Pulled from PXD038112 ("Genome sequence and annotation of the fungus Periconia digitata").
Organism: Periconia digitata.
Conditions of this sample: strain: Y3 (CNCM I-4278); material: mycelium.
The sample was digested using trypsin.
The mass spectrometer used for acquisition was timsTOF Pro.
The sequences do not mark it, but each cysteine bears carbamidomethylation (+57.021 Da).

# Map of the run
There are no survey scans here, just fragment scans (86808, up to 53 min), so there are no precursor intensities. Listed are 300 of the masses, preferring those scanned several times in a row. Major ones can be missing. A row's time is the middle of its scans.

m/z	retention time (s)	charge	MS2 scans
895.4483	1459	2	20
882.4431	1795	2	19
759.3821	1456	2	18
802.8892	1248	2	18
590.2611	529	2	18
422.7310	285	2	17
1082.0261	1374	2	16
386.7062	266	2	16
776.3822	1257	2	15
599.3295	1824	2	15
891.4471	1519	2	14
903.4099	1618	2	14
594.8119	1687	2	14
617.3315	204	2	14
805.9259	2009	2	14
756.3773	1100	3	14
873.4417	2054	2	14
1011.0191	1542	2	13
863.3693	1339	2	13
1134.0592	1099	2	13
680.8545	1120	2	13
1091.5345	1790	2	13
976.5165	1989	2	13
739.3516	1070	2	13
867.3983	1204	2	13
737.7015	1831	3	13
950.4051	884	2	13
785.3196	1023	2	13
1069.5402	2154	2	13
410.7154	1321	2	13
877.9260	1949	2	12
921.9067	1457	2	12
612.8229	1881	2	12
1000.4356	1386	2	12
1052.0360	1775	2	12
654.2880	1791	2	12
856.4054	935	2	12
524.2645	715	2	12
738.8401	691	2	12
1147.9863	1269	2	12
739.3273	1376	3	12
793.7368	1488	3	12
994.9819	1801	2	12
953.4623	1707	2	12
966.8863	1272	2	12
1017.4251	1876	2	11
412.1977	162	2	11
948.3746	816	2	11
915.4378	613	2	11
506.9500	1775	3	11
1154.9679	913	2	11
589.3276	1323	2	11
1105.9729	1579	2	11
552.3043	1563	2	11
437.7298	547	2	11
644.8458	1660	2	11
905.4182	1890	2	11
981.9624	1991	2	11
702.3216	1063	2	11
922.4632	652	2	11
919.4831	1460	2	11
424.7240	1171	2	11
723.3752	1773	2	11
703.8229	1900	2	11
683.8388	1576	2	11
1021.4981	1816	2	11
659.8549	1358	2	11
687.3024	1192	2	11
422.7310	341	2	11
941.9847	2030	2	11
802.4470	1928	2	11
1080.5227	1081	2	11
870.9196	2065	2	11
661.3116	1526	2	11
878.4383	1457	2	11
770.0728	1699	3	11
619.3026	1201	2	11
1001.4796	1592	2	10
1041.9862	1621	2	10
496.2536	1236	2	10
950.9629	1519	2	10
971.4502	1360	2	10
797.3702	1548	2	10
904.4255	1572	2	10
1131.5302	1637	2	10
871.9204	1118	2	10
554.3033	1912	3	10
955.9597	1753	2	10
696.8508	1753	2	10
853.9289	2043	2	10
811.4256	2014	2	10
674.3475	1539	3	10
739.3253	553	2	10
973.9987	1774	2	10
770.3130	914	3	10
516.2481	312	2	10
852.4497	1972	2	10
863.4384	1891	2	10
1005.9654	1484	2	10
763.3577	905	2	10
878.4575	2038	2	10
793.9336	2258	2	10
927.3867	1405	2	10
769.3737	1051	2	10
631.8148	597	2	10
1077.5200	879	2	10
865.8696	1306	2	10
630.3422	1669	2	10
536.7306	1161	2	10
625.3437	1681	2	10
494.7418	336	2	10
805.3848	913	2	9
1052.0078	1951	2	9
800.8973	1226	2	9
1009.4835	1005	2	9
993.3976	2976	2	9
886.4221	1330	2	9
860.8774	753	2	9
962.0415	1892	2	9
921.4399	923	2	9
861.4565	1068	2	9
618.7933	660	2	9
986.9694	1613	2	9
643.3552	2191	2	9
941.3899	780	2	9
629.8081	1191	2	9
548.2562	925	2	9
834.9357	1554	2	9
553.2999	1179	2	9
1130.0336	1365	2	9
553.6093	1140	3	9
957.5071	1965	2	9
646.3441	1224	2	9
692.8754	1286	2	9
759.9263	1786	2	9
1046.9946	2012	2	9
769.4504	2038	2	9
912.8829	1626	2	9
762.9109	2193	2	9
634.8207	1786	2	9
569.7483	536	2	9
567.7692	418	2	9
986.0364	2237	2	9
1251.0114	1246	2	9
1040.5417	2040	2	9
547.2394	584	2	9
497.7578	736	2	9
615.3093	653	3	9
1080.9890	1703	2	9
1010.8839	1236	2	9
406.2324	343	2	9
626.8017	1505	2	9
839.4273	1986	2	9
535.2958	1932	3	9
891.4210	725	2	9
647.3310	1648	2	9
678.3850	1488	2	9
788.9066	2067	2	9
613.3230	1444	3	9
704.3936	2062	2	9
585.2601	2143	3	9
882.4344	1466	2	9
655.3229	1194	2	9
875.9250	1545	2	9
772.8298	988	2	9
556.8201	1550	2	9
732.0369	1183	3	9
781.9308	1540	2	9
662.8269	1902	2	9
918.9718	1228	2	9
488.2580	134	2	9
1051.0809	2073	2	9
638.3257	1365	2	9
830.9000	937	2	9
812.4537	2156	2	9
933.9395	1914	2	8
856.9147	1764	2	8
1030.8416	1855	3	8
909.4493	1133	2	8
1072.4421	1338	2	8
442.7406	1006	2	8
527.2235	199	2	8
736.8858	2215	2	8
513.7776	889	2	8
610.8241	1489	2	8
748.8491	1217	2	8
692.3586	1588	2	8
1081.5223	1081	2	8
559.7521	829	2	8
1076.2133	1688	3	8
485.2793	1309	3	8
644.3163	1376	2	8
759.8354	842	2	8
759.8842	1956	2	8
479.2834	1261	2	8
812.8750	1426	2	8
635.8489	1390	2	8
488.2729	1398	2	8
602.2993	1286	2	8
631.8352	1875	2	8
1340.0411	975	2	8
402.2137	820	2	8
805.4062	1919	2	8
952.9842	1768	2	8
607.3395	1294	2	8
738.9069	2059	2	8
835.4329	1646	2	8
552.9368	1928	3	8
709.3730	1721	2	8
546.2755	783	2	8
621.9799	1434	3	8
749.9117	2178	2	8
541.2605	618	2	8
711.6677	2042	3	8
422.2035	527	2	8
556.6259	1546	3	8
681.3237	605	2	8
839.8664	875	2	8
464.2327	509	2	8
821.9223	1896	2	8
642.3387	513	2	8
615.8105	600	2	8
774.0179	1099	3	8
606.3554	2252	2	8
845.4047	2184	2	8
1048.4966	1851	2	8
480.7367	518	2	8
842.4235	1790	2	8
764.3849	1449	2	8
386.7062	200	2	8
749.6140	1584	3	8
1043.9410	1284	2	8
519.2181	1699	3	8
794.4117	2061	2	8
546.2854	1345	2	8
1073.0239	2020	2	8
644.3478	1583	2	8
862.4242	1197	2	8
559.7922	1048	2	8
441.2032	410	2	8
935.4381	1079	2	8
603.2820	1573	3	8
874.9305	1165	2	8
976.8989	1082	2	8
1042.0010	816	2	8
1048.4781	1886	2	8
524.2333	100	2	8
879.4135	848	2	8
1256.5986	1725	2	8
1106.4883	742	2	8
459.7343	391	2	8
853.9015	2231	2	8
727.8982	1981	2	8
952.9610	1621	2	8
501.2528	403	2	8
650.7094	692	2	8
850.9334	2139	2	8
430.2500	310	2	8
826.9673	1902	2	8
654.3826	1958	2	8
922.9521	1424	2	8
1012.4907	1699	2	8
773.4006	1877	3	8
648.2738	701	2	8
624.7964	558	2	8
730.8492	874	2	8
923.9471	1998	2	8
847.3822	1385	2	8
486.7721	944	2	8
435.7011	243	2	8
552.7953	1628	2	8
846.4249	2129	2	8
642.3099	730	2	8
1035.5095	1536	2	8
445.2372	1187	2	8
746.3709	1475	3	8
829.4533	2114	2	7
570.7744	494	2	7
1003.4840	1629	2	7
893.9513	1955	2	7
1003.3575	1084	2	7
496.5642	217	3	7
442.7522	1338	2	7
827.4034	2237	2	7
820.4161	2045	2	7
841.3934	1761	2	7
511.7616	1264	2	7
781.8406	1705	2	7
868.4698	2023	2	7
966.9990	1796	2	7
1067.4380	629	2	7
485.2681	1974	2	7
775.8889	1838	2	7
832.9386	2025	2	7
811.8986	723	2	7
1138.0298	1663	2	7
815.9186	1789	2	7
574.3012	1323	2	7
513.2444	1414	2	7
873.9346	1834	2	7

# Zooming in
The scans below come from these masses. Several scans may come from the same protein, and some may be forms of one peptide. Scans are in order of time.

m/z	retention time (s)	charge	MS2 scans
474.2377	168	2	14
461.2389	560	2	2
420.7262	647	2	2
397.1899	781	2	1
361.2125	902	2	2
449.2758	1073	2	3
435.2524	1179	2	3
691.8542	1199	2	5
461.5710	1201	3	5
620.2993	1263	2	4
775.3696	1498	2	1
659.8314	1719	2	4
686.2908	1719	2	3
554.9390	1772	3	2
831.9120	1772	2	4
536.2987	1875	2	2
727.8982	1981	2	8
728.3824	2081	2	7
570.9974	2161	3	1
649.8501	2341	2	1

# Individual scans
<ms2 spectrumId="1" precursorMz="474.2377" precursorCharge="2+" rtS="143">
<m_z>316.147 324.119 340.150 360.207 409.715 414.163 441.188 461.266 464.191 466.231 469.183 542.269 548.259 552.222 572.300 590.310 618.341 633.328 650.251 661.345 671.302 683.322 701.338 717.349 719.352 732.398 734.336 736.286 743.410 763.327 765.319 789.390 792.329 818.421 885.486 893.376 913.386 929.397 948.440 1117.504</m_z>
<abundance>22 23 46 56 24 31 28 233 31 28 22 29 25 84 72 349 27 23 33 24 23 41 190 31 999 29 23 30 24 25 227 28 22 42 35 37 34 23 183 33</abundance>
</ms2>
Possible peptides:
* EVEETVNK (very strong)
Peak labels: y4 = 461.266 | y5 = 590.310 | y6 = 719.352 | y7 = 818.421 | y7++ = 409.715 | y5-H2O = 572.300 | y6-H2O = 701.338 | b3-H2O = 340.150

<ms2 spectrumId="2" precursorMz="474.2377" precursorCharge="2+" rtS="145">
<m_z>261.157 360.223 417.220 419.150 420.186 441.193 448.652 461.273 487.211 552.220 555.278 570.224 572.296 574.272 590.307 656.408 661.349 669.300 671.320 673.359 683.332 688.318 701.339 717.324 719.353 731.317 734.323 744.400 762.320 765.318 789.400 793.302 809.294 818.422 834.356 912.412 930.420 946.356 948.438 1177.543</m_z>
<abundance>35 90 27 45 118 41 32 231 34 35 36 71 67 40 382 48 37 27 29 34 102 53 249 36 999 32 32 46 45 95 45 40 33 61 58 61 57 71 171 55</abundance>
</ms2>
Same precursor as scan 1 and at about the same time. Recurring here: that scan's y4, y5, y6 and y7.
Possible peptides:
* EVEETVNK (very strong)
Peak labels: y2 = 261.157 | y3 = 360.223 | y4 = 461.273 | y5 = 590.307 | y6 = 719.353 | y7 = 818.422 | b4 = 487.211 | y5-H2O = 572.296 | y6-H2O = 701.339 | b6-H2O = 669.300

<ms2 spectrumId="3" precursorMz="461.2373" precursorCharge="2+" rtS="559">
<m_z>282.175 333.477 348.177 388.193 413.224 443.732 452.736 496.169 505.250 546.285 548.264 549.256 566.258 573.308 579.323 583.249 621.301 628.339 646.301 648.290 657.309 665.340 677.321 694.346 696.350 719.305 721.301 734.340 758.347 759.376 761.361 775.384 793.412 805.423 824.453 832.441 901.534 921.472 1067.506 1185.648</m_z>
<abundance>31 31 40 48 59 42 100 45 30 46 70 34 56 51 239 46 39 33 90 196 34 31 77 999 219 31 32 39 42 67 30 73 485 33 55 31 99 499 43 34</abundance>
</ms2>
Possible peptides:
* GAVDEFRK (moderate)
Peak labels: y4 = 579.323 | y5 = 694.346 | y6 = 793.412 | b7 = 775.384 | b7++ = 388.193 | y5-NH3 = 677.321 | b7-NH3 = 758.347 | p-NH3++ = 452.736 | p = 921.472

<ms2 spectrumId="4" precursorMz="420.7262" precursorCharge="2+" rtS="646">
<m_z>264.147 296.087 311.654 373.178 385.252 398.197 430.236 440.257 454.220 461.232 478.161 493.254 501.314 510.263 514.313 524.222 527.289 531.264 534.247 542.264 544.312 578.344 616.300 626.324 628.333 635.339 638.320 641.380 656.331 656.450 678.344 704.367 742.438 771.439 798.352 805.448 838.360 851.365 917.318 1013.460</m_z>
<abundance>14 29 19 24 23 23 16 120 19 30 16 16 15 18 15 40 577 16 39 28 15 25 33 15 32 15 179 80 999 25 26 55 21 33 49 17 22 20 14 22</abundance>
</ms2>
Possible peptides:
* ALESPARP (weak)
Peak labels: y4 = 440.257 | y5 = 527.289 | y5++ = 264.147 | y6 = 656.331 | y5-NH3 = 510.263 | y6-H2O = 638.320

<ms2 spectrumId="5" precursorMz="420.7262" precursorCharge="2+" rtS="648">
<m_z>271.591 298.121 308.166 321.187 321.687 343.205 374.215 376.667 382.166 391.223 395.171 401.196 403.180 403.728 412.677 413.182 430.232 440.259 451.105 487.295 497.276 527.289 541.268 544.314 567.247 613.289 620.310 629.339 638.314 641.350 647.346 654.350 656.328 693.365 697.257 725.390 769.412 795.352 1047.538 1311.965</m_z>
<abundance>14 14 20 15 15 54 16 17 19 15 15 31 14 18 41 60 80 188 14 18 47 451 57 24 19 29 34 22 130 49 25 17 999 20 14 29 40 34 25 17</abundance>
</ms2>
Possible peptides:
* ALESPARP (very strong)
Peak labels: y3 = 343.205 | y4 = 440.259 | y5 = 527.289 | y6 = 656.328 | y7 = 769.412 | b4 = 401.196 | b7 = 725.390 | y6-H2O = 638.314

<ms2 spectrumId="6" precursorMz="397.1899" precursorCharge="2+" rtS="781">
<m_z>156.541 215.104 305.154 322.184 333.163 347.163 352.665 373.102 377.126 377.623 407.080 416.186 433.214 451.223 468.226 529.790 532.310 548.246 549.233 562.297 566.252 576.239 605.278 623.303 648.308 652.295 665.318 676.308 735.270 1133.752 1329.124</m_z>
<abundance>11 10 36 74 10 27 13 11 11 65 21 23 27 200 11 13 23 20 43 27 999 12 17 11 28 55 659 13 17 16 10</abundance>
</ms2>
Possible peptides:
* GAVDEFR (very strong)
Peak labels: y2 = 322.184 | y3 = 451.223 | y4 = 566.252 | y5 = 665.318 | y5++ = 333.163 | y2-NH3 = 305.154 | y3-H2O = 433.214 | y4-H2O = 548.246

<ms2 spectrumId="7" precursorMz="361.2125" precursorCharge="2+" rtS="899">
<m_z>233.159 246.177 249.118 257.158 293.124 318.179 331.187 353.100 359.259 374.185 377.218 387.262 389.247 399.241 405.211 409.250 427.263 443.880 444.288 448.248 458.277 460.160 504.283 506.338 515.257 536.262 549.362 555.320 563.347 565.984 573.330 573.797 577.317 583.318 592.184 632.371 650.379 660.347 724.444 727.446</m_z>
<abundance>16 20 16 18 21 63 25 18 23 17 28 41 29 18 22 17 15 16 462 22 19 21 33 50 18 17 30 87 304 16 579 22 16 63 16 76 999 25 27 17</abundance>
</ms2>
Possible peptides:
* ASGFLVK (moderate)
Peak labels: y2 = 246.177 | y3 = 359.259 | y5 = 563.347 | y6 = 650.379 | y6-H2O = 632.371 | internal GFL = 318.179

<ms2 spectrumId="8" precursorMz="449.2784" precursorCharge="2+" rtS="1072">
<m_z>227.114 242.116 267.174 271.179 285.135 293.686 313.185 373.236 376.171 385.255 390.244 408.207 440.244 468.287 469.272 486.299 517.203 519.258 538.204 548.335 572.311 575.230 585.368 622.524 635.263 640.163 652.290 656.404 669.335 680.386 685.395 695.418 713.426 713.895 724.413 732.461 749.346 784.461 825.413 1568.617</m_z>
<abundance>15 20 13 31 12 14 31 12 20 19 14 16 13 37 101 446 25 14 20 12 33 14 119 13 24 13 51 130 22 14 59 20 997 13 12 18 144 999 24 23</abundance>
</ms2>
Possible peptides:
* IAGAVPTIR (very strong)
Peak labels: y4 = 486.299 | y5 = 585.368 | y6 = 656.404 | y7 = 713.426 | y8 = 784.461 | b4 = 313.185 | y4-H2O = 468.287 | y4-NH3 = 469.272 | y7-H2O = 695.418

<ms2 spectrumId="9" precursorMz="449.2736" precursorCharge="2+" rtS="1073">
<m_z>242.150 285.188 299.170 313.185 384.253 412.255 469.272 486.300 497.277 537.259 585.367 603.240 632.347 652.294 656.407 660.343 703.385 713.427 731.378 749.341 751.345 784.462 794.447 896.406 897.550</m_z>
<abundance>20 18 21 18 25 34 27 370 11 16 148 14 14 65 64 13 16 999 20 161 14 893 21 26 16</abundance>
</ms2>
Same precursor as scan 8 and at about the same time. Recurring here: scan 8's b4, y4, y5, y6, y7 and y8.
Possible peptides:
* IAGAVPTIR (very strong)
Peak labels: y4 = 486.300 | y5 = 585.367 | y6 = 656.407 | y7 = 713.427 | y8 = 784.462 | b3 = 242.150 | b4 = 313.185 | b5 = 412.255 | y4-NH3 = 469.272 | a4 = 285.188 | p = 897.550 | internal AGAV = 299.170

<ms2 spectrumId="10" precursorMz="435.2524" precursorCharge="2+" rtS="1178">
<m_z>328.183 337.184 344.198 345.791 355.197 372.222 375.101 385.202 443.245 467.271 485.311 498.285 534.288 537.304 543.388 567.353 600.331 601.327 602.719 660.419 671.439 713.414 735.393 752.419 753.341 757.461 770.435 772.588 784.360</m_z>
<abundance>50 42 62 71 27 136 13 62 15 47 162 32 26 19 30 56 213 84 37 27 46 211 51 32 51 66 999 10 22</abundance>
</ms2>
Possible peptides:
* VGIDLPQK (very strong)
Peak labels: y3 = 372.222 | y5 = 600.331 | y6 = 713.414 | y7 = 770.435 | b4 = 385.202 | b5 = 498.285 | y3-NH3 = 355.197 | y7-H2O = 752.419

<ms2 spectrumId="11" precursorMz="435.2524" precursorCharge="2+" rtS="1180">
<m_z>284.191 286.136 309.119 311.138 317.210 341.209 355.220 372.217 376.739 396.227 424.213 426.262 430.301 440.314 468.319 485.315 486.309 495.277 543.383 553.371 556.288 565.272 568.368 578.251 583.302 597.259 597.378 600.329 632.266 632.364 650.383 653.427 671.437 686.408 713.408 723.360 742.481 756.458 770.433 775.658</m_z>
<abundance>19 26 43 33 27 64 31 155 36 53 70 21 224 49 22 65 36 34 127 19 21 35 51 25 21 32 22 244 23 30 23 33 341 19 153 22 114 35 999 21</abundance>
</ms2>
Same precursor as scan 10 and at about the same time. The peaks in common include scan 10's y3, y5, y6 and y7.
Possible peptides:
* VGIDLPQK (very strong)
Peak labels: y3 = 372.217 | y4 = 485.315 | y5 = 600.329 | y6 = 713.408 | y7 = 770.433 | y5-NH3 = 583.302 | internal GID = 286.136

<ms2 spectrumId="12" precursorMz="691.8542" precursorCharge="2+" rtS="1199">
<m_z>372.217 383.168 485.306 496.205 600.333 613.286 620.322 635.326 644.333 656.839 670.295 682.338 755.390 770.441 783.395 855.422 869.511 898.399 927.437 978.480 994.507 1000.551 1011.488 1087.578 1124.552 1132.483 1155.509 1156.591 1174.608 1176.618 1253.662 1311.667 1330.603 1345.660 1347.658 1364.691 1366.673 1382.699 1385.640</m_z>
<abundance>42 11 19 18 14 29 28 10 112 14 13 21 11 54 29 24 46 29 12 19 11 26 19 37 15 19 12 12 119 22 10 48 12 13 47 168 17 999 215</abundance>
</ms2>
Compared with scan 10, the neutral mass is about 513.20 Da heavier. The peaks in common include scan 10's y3, y5 and y7. Shifted by that mass: that scan's b4 to 898.399 (b9 here), b5 to 1011.488 (b10 here).
Possible peptides:
* AHSSMVGIDLPQK (very strong)
Peak labels: y3 = 372.217 | y4 = 485.306 | y5 = 600.333 | y7 = 770.441 | y8 = 869.511 | y9 = 1000.551 | y10 = 1087.578 | y11 = 1174.608 | y12 = 1311.667 | b4 = 383.168 | b6 = 613.286 | b7 = 670.295 | b8 = 783.395 | b9 = 898.399 | b10 = 1011.488 | y11-H2O = 1156.591 | b5-H2O = 496.205 | p = 1382.699

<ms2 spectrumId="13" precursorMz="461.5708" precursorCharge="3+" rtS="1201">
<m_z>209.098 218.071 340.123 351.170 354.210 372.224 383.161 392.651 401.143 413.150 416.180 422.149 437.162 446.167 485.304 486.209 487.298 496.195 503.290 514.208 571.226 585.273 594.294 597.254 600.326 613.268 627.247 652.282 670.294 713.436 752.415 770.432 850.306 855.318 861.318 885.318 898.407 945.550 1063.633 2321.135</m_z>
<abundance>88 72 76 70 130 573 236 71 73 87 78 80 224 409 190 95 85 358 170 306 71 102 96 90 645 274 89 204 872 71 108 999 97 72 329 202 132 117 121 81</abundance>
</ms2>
Same neutral mass as scan 12, at another charge and at about the same time. Recurring here: that scan's b4, b7, b9, y3, y4, y5 and y7.
Possible peptides:
* AHSSMVGIDLPQK (very strong)
Peak labels: y3 = 372.224 | y4 = 485.304 | y5 = 600.326 | y7 = 770.432 | b2 = 209.098 | b4 = 383.161 | b5 = 514.208 | b6 = 613.268 | b7 = 670.294 | b9 = 898.407 | y3-H2O = 354.210 | y7-H2O = 752.415 | b5-H2O = 496.195 | b7-H2O = 652.282 | a5 = 486.209 | a6 = 585.273

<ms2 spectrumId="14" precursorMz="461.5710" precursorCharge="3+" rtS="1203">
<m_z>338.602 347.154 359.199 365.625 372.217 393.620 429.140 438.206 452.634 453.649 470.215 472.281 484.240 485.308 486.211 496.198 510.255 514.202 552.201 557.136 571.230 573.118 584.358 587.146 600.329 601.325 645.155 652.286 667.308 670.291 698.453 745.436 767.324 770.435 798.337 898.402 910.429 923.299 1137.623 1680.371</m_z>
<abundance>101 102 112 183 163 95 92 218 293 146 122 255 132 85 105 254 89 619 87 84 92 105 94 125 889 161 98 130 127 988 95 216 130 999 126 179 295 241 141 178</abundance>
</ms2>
The same precursor as scan 13 and at about the same time. Recurring here: scan 13's b5, b7, b9, y3, y4, y5 and y7.
Possible peptides:
* AHSSMVGIDLPQK (very strong)
Peak labels: y3 = 372.217 | y4 = 485.308 | y5 = 600.329 | y7 = 770.435 | b5 = 514.202 | b7 = 670.291 | b9 = 898.402 | b5-H2O = 496.198 | b7-H2O = 652.286 | a5 = 486.211

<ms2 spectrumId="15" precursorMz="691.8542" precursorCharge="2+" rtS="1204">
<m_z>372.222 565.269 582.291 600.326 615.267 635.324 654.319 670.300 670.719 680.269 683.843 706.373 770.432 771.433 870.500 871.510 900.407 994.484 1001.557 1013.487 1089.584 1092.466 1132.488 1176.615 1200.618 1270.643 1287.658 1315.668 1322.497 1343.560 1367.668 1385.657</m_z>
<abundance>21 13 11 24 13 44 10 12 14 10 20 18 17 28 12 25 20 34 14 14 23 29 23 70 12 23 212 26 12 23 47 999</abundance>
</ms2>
Same precursor as scan 12 and at about the same time. The peaks in common include that scan's b7, y3, y5 and y7.
Possible peptides:
* AHSSMVGIDLPQK (strong)
Peak labels: y3 = 372.222 | y5 = 600.326 | y7 = 770.432 | b7 = 670.300

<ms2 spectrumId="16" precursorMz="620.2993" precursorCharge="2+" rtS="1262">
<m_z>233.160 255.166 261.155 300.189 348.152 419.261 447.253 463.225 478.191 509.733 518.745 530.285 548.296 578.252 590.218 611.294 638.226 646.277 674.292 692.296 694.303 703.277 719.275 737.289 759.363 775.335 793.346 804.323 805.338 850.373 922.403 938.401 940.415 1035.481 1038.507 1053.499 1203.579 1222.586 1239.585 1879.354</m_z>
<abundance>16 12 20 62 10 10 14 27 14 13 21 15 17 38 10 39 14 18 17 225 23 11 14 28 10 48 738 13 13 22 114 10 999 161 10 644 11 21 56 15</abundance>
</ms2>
Possible peptides:
* SVIFTNDCVGK (very strong)
Peak labels: y4 = 463.225 | y5 = 578.252 | y6 = 692.296 | y7 = 793.346 | y8 = 940.415 | y9 = 1053.499 | b3 = 300.189 | b4 = 447.253 | b5 = 548.296 | y6-H2O = 674.292 | y7-H2O = 775.335 | y8-H2O = 922.403 | y9-H2O = 1035.481 | y9-NH3++ = 518.745 | b5-H2O = 530.285 | b7-H2O = 759.363 | a4 = 419.261 | p-H2O++ = 611.294 | p = 1239.585 | internal IF = 261.155 | internal FTND = 478.191

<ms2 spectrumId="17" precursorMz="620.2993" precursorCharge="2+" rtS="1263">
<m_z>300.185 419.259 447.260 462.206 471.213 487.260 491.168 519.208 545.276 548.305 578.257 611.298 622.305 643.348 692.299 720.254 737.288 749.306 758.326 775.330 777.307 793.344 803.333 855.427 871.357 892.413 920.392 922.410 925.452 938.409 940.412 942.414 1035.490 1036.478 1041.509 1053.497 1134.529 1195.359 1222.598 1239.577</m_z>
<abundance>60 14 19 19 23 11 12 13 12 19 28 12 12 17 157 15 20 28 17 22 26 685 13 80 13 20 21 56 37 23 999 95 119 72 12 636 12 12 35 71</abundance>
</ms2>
The same precursor as scan 16 and at about the same time. Recurring here: scan 16's b4, b5, y5, y6, y7, y8 and y9.
Possible peptides:
* SVIFTNDCVGK (very strong)
Peak labels: y5 = 578.257 | y6 = 692.299 | y7 = 793.344 | y8 = 940.412 | y9 = 1053.497 | b4 = 447.260 | b5 = 548.305 | b9 = 1036.478 | y7-H2O = 775.330 | y8-H2O = 922.410 | y9-H2O = 1035.490 | p-H2O++ = 611.298

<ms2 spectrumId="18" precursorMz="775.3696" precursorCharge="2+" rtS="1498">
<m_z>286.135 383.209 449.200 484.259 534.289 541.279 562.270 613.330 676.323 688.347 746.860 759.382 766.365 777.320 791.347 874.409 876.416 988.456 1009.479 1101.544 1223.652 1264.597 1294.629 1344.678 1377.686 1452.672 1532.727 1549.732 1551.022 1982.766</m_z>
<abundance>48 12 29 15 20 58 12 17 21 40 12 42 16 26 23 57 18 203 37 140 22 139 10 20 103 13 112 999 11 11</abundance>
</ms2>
Possible peptides:
* GDIYINDAFGTAHR (very strong)
Peak labels: y3 = 383.209 | y4 = 484.259 | y5 = 541.279 | y6 = 688.347 | y7 = 759.382 | y8 = 874.409 | y9 = 988.456 | y10 = 1101.544 | y11 = 1264.597 | y12 = 1377.686 | y13++ = 746.860 | b3 = 286.135 | b4 = 449.200 | b6 = 676.323 | b7 = 791.347 | p-H2O++ = 766.365 | p = 1549.732

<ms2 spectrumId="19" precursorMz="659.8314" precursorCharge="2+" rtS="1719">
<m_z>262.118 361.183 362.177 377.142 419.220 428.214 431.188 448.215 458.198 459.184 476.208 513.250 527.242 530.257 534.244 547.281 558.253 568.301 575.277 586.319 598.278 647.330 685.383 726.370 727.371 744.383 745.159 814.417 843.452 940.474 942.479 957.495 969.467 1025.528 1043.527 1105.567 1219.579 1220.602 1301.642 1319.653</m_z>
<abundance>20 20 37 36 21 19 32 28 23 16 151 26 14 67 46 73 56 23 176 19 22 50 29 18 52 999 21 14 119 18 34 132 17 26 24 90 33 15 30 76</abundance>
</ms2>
Possible peptides:
* VDFNVPLDSNAK (very strong)
Peak labels: y4 = 419.220 | y5 = 534.244 | y6 = 647.330 | y7 = 744.383 | y8 = 843.452 | y9 = 957.495 | y11 = 1219.579 | b4 = 476.208 | b5 = 575.277 | y7-H2O = 726.370 | y7-NH3 = 727.371 | y9-NH3 = 940.474 | b4-H2O = 458.198 | b4-NH3 = 459.184 | b5-NH3 = 558.253 | b9-H2O = 969.467 | a4 = 448.215 | a5 = 547.281 | internal FN = 262.118 | internal FNV = 361.183 | internal DFN = 377.142 | internal PLDSN = 527.242 | internal PLDSNA = 598.278

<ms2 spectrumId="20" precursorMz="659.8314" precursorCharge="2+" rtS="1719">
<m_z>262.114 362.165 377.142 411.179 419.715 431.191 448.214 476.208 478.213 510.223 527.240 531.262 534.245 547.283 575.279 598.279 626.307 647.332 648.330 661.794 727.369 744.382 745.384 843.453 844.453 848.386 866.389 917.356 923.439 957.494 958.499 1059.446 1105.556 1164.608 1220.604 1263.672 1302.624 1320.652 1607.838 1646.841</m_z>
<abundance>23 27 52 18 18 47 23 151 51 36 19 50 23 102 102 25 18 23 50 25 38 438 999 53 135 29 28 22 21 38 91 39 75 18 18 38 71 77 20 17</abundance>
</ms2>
The same precursor as scan 19 and at about the same time. Recurring here: that scan's b4, b5, y5, y6, y7, y8 and y9.
Possible peptides:
* VDFNVPLDSNAK (strong)
Peak labels: y5 = 534.245 | y6 = 647.332 | y7 = 744.382 | y8 = 843.453 | y9 = 957.494 | b3 = 362.165 | b4 = 476.208 | b5 = 575.279 | a4 = 448.214 | a5 = 547.283 | internal DFN = 377.142 | internal PLDSN = 527.240 | internal PLDSNA = 598.279

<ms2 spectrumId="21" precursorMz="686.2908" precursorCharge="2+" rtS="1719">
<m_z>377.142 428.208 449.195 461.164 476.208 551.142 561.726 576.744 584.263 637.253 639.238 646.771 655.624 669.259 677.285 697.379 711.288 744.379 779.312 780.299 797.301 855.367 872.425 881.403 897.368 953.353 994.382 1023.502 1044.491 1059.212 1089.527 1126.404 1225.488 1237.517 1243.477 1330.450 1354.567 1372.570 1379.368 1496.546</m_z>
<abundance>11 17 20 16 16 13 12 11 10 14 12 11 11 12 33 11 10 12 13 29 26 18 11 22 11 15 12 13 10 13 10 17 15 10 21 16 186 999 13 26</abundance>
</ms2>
Possible peptides:
* VDFNVPLDSNAK and an iron(III) ion in place of three protons (+52.911 Da), position not fixed by the fragments (weak)
Peak labels: y7 = 797.301 | b4 = 476.208 | b8 = 953.353 | b11 = 1225.488 | p-H2O++ = 677.285

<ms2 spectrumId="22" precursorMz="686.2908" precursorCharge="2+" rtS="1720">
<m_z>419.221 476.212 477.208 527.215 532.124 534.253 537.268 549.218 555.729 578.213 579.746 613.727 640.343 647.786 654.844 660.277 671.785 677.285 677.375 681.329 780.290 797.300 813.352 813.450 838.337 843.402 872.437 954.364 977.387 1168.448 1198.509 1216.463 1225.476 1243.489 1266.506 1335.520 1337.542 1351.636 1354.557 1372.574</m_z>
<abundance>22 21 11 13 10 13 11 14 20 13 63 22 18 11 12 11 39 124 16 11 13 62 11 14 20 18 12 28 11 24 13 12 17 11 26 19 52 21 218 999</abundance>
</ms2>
Possible peptides: no reliable match

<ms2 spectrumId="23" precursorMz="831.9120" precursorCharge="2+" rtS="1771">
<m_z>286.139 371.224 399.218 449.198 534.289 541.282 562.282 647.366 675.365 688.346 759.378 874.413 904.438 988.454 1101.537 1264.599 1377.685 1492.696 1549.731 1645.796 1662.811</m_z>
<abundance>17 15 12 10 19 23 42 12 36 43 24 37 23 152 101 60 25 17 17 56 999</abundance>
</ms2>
Relative to scan 18, this peptide measures about 113.08 Da heavier. Shared peaks include scan 18's y5, y6, y7, y8, y9, y10, y11 and y12. Moved by the same mass: that scan's b3 to 399.218 (b4 here), b4 to 562.282 (b5 here), b7 to 904.438 (b8 here).
Possible peptides:
* LGDIYINDAFGTAHR (very strong)
Peak labels: y5 = 541.282 | y6 = 688.346 | y7 = 759.378 | y8 = 874.413 | y9 = 988.454 | y10 = 1101.537 | y11 = 1264.599 | y12 = 1377.685 | y13 = 1492.696 | y14 = 1549.731 | b3 = 286.139 | b4 = 399.218 | b5 = 562.282 | b6 = 675.365 | b8 = 904.438 | a4 = 371.224 | a5 = 534.289 | p = 1662.811 | internal GDIY = 449.198

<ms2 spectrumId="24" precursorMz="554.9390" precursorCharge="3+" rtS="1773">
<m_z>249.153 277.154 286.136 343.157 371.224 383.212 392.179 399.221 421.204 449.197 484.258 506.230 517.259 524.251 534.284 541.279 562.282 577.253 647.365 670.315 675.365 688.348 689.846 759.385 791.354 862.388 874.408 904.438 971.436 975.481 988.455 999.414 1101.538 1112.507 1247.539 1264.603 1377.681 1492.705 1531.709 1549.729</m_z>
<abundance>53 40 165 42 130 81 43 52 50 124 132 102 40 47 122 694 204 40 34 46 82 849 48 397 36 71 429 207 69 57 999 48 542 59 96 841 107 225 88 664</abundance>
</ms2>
Same neutral mass as scan 23, in a different charge state and at about the same time. Recurring here: that scan's y7, y8, y9, y10, y11, y12, y13 and y14.
Possible peptides:
* LGDIYINDAFGTAHR (very strong)
Peak labels: y3 = 383.212 | y4 = 484.258 | y5 = 541.279 | y6 = 688.348 | y7 = 759.385 | y8 = 874.408 | y9 = 988.455 | y10 = 1101.538 | y11 = 1264.603 | y12 = 1377.681 | y13 = 1492.705 | y14 = 1549.729 | b3 = 286.136 | b4 = 399.221 | b5 = 562.282 | b6 = 675.365 | b8 = 904.438 | b9 = 975.481 | y5-NH3 = 524.251 | y9-NH3 = 971.436 | y14-H2O = 1531.709 | a4 = 371.224 | internal IY = 277.154 | internal IND = 343.157 | internal DIY = 392.179 | internal GDIY = 449.197

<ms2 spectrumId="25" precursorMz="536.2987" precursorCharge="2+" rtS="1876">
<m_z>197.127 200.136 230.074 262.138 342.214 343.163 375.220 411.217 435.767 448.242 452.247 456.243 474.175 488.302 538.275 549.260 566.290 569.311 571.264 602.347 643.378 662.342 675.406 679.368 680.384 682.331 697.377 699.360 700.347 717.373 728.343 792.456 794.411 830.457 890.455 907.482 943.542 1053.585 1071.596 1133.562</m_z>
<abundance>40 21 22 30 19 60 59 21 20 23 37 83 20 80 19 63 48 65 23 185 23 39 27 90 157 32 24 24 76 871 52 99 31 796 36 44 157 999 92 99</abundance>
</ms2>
Possible peptides:
* QLIDNLLDK (very strong)
Peak labels: y2 = 262.138 | y3 = 375.220 | y4 = 488.302 | y5 = 602.347 | y6 = 717.373 | y7 = 830.457 | y8 = 943.542 | b6 = 697.377 | y6-H2O = 699.360 | y6-NH3 = 700.347 | b4-H2O = 452.247 | b5-H2O = 566.290 | b6-H2O = 679.368 | b7-H2O = 792.456 | b8-H2O = 907.482 | p = 1071.596 | internal DN = 230.074 | internal LIDN = 456.243

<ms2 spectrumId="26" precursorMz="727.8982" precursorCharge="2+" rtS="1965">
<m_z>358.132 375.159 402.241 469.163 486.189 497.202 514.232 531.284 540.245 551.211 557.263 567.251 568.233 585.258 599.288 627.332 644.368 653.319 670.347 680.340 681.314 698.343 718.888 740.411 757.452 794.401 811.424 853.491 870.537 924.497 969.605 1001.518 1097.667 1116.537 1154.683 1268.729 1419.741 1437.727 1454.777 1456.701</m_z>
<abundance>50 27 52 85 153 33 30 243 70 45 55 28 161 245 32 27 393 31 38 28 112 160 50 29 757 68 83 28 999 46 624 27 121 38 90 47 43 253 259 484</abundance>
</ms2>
Possible peptides:
* ADNGQVILLENLR (very strong)
Peak labels: y3 = 402.241 | y4 = 531.284 | y5 = 644.368 | y6 = 757.452 | y7 = 870.537 | y8 = 969.605 | y9 = 1097.667 | y10 = 1154.683 | y11 = 1268.729 | b4 = 358.132 | b5 = 486.189 | b6 = 585.258 | b7 = 698.343 | b8 = 811.424 | b9 = 924.497 | y5-NH3 = 627.332 | y6-NH3 = 740.411 | b5-NH3 = 469.163 | b6-H2O = 567.251 | b6-NH3 = 568.233 | b7-H2O = 680.340 | b7-NH3 = 681.314 | b8-NH3 = 794.401 | a6 = 557.263 | a7 = 670.347 | p-H2O++ = 718.888 | p = 1454.777

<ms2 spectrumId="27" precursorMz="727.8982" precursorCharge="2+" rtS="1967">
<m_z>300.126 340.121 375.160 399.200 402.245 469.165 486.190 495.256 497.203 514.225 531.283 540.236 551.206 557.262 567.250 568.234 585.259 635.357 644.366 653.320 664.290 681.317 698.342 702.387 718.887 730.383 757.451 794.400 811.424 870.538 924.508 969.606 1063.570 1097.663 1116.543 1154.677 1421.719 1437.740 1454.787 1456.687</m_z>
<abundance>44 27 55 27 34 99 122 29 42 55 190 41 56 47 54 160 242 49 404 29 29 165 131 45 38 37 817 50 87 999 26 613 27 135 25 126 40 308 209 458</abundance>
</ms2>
The same precursor as scan 26 and at about the same time. The peaks in common include scan 26's y3, y4, y5, y6, y7, y8, y9 and y10.
Possible peptides:
* ADNGQVILLENLR (very strong)
Peak labels: y3 = 402.245 | y4 = 531.283 | y5 = 644.366 | y6 = 757.451 | y7 = 870.538 | y8 = 969.606 | y9 = 1097.663 | y10 = 1154.677 | b5 = 486.190 | b6 = 585.259 | b7 = 698.342 | b8 = 811.424 | b9 = 924.508 | b4-H2O = 340.121 | b5-NH3 = 469.165 | b6-H2O = 567.250 | b6-NH3 = 568.234 | b7-NH3 = 681.317 | b8-NH3 = 794.400 | a6 = 557.262 | p-H2O++ = 718.887 | p = 1454.787 | internal NGQ = 300.126

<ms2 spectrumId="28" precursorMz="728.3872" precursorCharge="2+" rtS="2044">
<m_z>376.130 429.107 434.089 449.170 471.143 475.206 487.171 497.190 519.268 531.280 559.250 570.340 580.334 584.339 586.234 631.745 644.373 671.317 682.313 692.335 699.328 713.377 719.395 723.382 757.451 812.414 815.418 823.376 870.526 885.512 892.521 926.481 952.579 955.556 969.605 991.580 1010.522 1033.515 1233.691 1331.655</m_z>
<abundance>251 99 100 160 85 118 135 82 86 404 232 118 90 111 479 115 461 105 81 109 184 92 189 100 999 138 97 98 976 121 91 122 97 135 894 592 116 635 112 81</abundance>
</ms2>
Against scan 26, the neutral mass is about 0.98 Da heavier. The peaks in common include that scan's y4, y5, y6, y7 and y8. Moved by the same mass: scan 26's b5 to 487.171, b6 to 586.234, b7 to 699.328, b8 to 812.414.
Possible peptides:
* ADN(+0.98)GQVILLENLR (strong)
Peak labels: y4 = 531.280 | y5 = 644.373 | y6 = 757.451 | y7 = 870.526 | y8 = 969.605 | b5 = 487.171 | b6 = 586.234 | b7 = 699.328 | b8 = 812.414 | y8-NH3 = 952.579 | b7-NH3 = 682.313 | p-H2O++ = 719.395

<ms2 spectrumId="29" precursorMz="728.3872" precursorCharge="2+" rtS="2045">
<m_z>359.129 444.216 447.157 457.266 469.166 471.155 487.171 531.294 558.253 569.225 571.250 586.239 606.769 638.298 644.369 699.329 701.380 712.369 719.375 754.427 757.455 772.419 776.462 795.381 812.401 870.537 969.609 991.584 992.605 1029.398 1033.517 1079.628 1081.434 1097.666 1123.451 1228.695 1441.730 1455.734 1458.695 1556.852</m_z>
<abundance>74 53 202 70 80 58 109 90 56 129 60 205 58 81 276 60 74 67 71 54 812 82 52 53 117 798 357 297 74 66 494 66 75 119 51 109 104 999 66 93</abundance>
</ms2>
Same precursor as scan 28 and at about the same time. The peaks in common include that scan's b5, b6, b7, b8, y5, y6, y7 and y8.
Possible peptides:
* ADN(+0.98)GQVILLENLR (strong)
Peak labels: y4 = 531.294 | y5 = 644.369 | y6 = 757.455 | y7 = 870.537 | y8 = 969.609 | y9 = 1097.666 | b5 = 487.171 | b6 = 586.239 | b7 = 699.329 | b8 = 812.401 | b5-H2O = 469.166 | b6-NH3 = 569.225 | b8-NH3 = 795.381 | a6 = 558.253 | p-H2O++ = 719.375

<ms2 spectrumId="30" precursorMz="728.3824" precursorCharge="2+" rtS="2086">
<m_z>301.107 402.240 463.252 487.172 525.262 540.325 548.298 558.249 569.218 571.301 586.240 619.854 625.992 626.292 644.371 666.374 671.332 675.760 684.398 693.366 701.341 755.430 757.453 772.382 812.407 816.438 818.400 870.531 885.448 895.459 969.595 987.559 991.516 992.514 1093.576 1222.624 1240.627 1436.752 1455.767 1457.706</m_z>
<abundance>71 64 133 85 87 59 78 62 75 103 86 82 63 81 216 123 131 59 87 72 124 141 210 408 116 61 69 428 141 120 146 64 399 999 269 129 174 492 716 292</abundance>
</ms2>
The same precursor as scan 28. The peaks in common include that scan's b5, b6, b8, y5, y6, y7 and y8.
Possible peptides:
* ADN(+0.98)GQVILLENLR (moderate)
Peak labels: y3 = 402.240 | y5 = 644.371 | y6 = 757.453 | y7 = 870.531 | y8 = 969.595 | b5 = 487.172 | b6 = 586.240 | b8 = 812.407 | y9-H2O++ = 540.325 | b6-NH3 = 569.218 | a6 = 558.249 | p = 1455.767

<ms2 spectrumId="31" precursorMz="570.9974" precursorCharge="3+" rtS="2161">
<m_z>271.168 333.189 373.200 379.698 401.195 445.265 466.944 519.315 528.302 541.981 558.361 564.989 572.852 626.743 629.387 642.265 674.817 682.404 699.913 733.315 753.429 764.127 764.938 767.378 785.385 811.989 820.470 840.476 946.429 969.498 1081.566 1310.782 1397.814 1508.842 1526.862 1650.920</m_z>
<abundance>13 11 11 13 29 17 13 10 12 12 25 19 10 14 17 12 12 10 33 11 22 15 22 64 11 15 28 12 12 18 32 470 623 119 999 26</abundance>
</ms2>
Against scan 5, the neutral mass is about 870.53 Da heavier. The peaks in common include that scan's b4. Moved by the same mass: that scan's y4 to 1310.782 (y13 here), y5 to 1397.814 (y14 here), y6 to 1526.862 (y15 here).
Possible peptides:
* ALESPARPFLAILGGAK (strong)
Peak labels: y5 = 445.265 | y6 = 558.361 | y7 = 629.387 | y13 = 1310.782 | y14 = 1397.814 | y15 = 1526.862 | y16++ = 820.470 | b4 = 401.195 | b9 = 969.498 | y6-NH3++ = 271.168 | y15-H2O = 1508.842 | p-H2O+++ = 564.989

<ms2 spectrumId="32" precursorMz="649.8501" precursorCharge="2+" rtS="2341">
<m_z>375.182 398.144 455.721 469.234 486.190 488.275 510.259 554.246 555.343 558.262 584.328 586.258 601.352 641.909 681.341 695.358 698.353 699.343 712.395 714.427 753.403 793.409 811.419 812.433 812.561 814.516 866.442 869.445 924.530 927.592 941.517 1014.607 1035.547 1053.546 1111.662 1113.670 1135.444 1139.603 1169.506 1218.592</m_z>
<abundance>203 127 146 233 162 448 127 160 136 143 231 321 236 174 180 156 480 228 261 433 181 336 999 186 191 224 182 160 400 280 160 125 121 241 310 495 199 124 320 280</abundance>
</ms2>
Relative to scan 26, the neutral mass is about 156.10 Da lighter. Recurring here: that scan's b5, b7 and b8. Moved by the same mass: that scan's y4 to 375.182 (y3 here), y5 to 488.275 (y4 here), y6 to 601.352 (y5 here), y7 to 714.427 (y6 here).
Possible peptides:
* ADNGQVILLENL (very strong)
Peak labels: y3 = 375.182 | y4 = 488.275 | y5 = 601.352 | y6 = 714.427 | b5 = 486.190 | b7 = 698.353 | b8 = 811.419 | b9 = 924.530 | b10 = 1053.546 | y5-NH3 = 584.328 | b8-H2O = 793.409 | b10-H2O = 1035.547

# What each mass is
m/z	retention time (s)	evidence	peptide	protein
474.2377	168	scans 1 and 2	EVEETVNK	Phosphoglycerate kinase (A0A9W4U2F6)
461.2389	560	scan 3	GAVDEFRK (uncertain)	Phosphoglycerate kinase (A0A9W4U2F6), if the peptide is right
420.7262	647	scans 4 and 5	ALESPARP	Phosphoglycerate kinase (A0A9W4U2F6)
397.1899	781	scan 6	GAVDEFR	Phosphoglycerate kinase (A0A9W4U2F6)
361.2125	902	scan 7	ASGFLVK (uncertain)	Phosphoglycerate kinase (A0A9W4U2F6), if the peptide is right
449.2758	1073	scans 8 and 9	IAGAVPTIR	Phosphoglycerate kinase (A0A9W4U2F6)
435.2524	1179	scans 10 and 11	VGIDLPQK	Phosphoglycerate kinase (A0A9W4U2F6)
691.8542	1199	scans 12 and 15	AHSSMVGIDLPQK	Phosphoglycerate kinase (A0A9W4U2F6)
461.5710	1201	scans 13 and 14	AHSSMVGIDLPQK	Phosphoglycerate kinase (A0A9W4U2F6)
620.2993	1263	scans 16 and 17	SVIFTNDCVGK	Phosphoglycerate kinase (A0A9W4U2F6)
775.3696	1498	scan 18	GDIYINDAFGTAHR	Phosphoglycerate kinase (A0A9W4U2F6)
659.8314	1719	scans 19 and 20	VDFNVPLDSNAK	Phosphoglycerate kinase (A0A9W4U2F6)
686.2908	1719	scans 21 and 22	VDFNVPLDSNAK plus an iron(III) ion in place of three protons (+52.911 Da), site not determined (only a guess)	Phosphoglycerate kinase (A0A9W4U2F6), if the peptide is right
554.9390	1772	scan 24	LGDIYINDAFGTAHR	Phosphoglycerate kinase (A0A9W4U2F6)
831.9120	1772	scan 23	LGDIYINDAFGTAHR	Phosphoglycerate kinase (A0A9W4U2F6)
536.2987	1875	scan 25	QLIDNLLDK	Phosphoglycerate kinase (A0A9W4U2F6)
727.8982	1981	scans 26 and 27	ADNGQVILLENLR	Phosphoglycerate kinase (A0A9W4U2F6)
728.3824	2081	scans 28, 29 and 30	ADN(+0.98)GQVILLENLR	Phosphoglycerate kinase (A0A9W4U2F6)
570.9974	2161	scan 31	ALESPARPFLAILGGAK	Phosphoglycerate kinase (A0A9W4U2F6)
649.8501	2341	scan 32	ADNGQVILLENL	Phosphoglycerate kinase (A0A9W4U2F6)

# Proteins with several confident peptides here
- Scans 1, 2, 5, 6, 8, 9, 10, 11, 12, 13, 14, 15, 16, 17, 18, 19, 20, 23, 24, 25, 26, 27, 28, 29, 31 and 32: 14 peptides of Phosphoglycerate kinase (PDIGIT_LOCUS637, A0A9W4U2F6). These scans cover residues 23-34, 41-49, 92-123, 145-151, 157-184, 200-216 and 222-230 of its 417 residues. Scans 3, 4, 7, 21 and 30 may belong here too.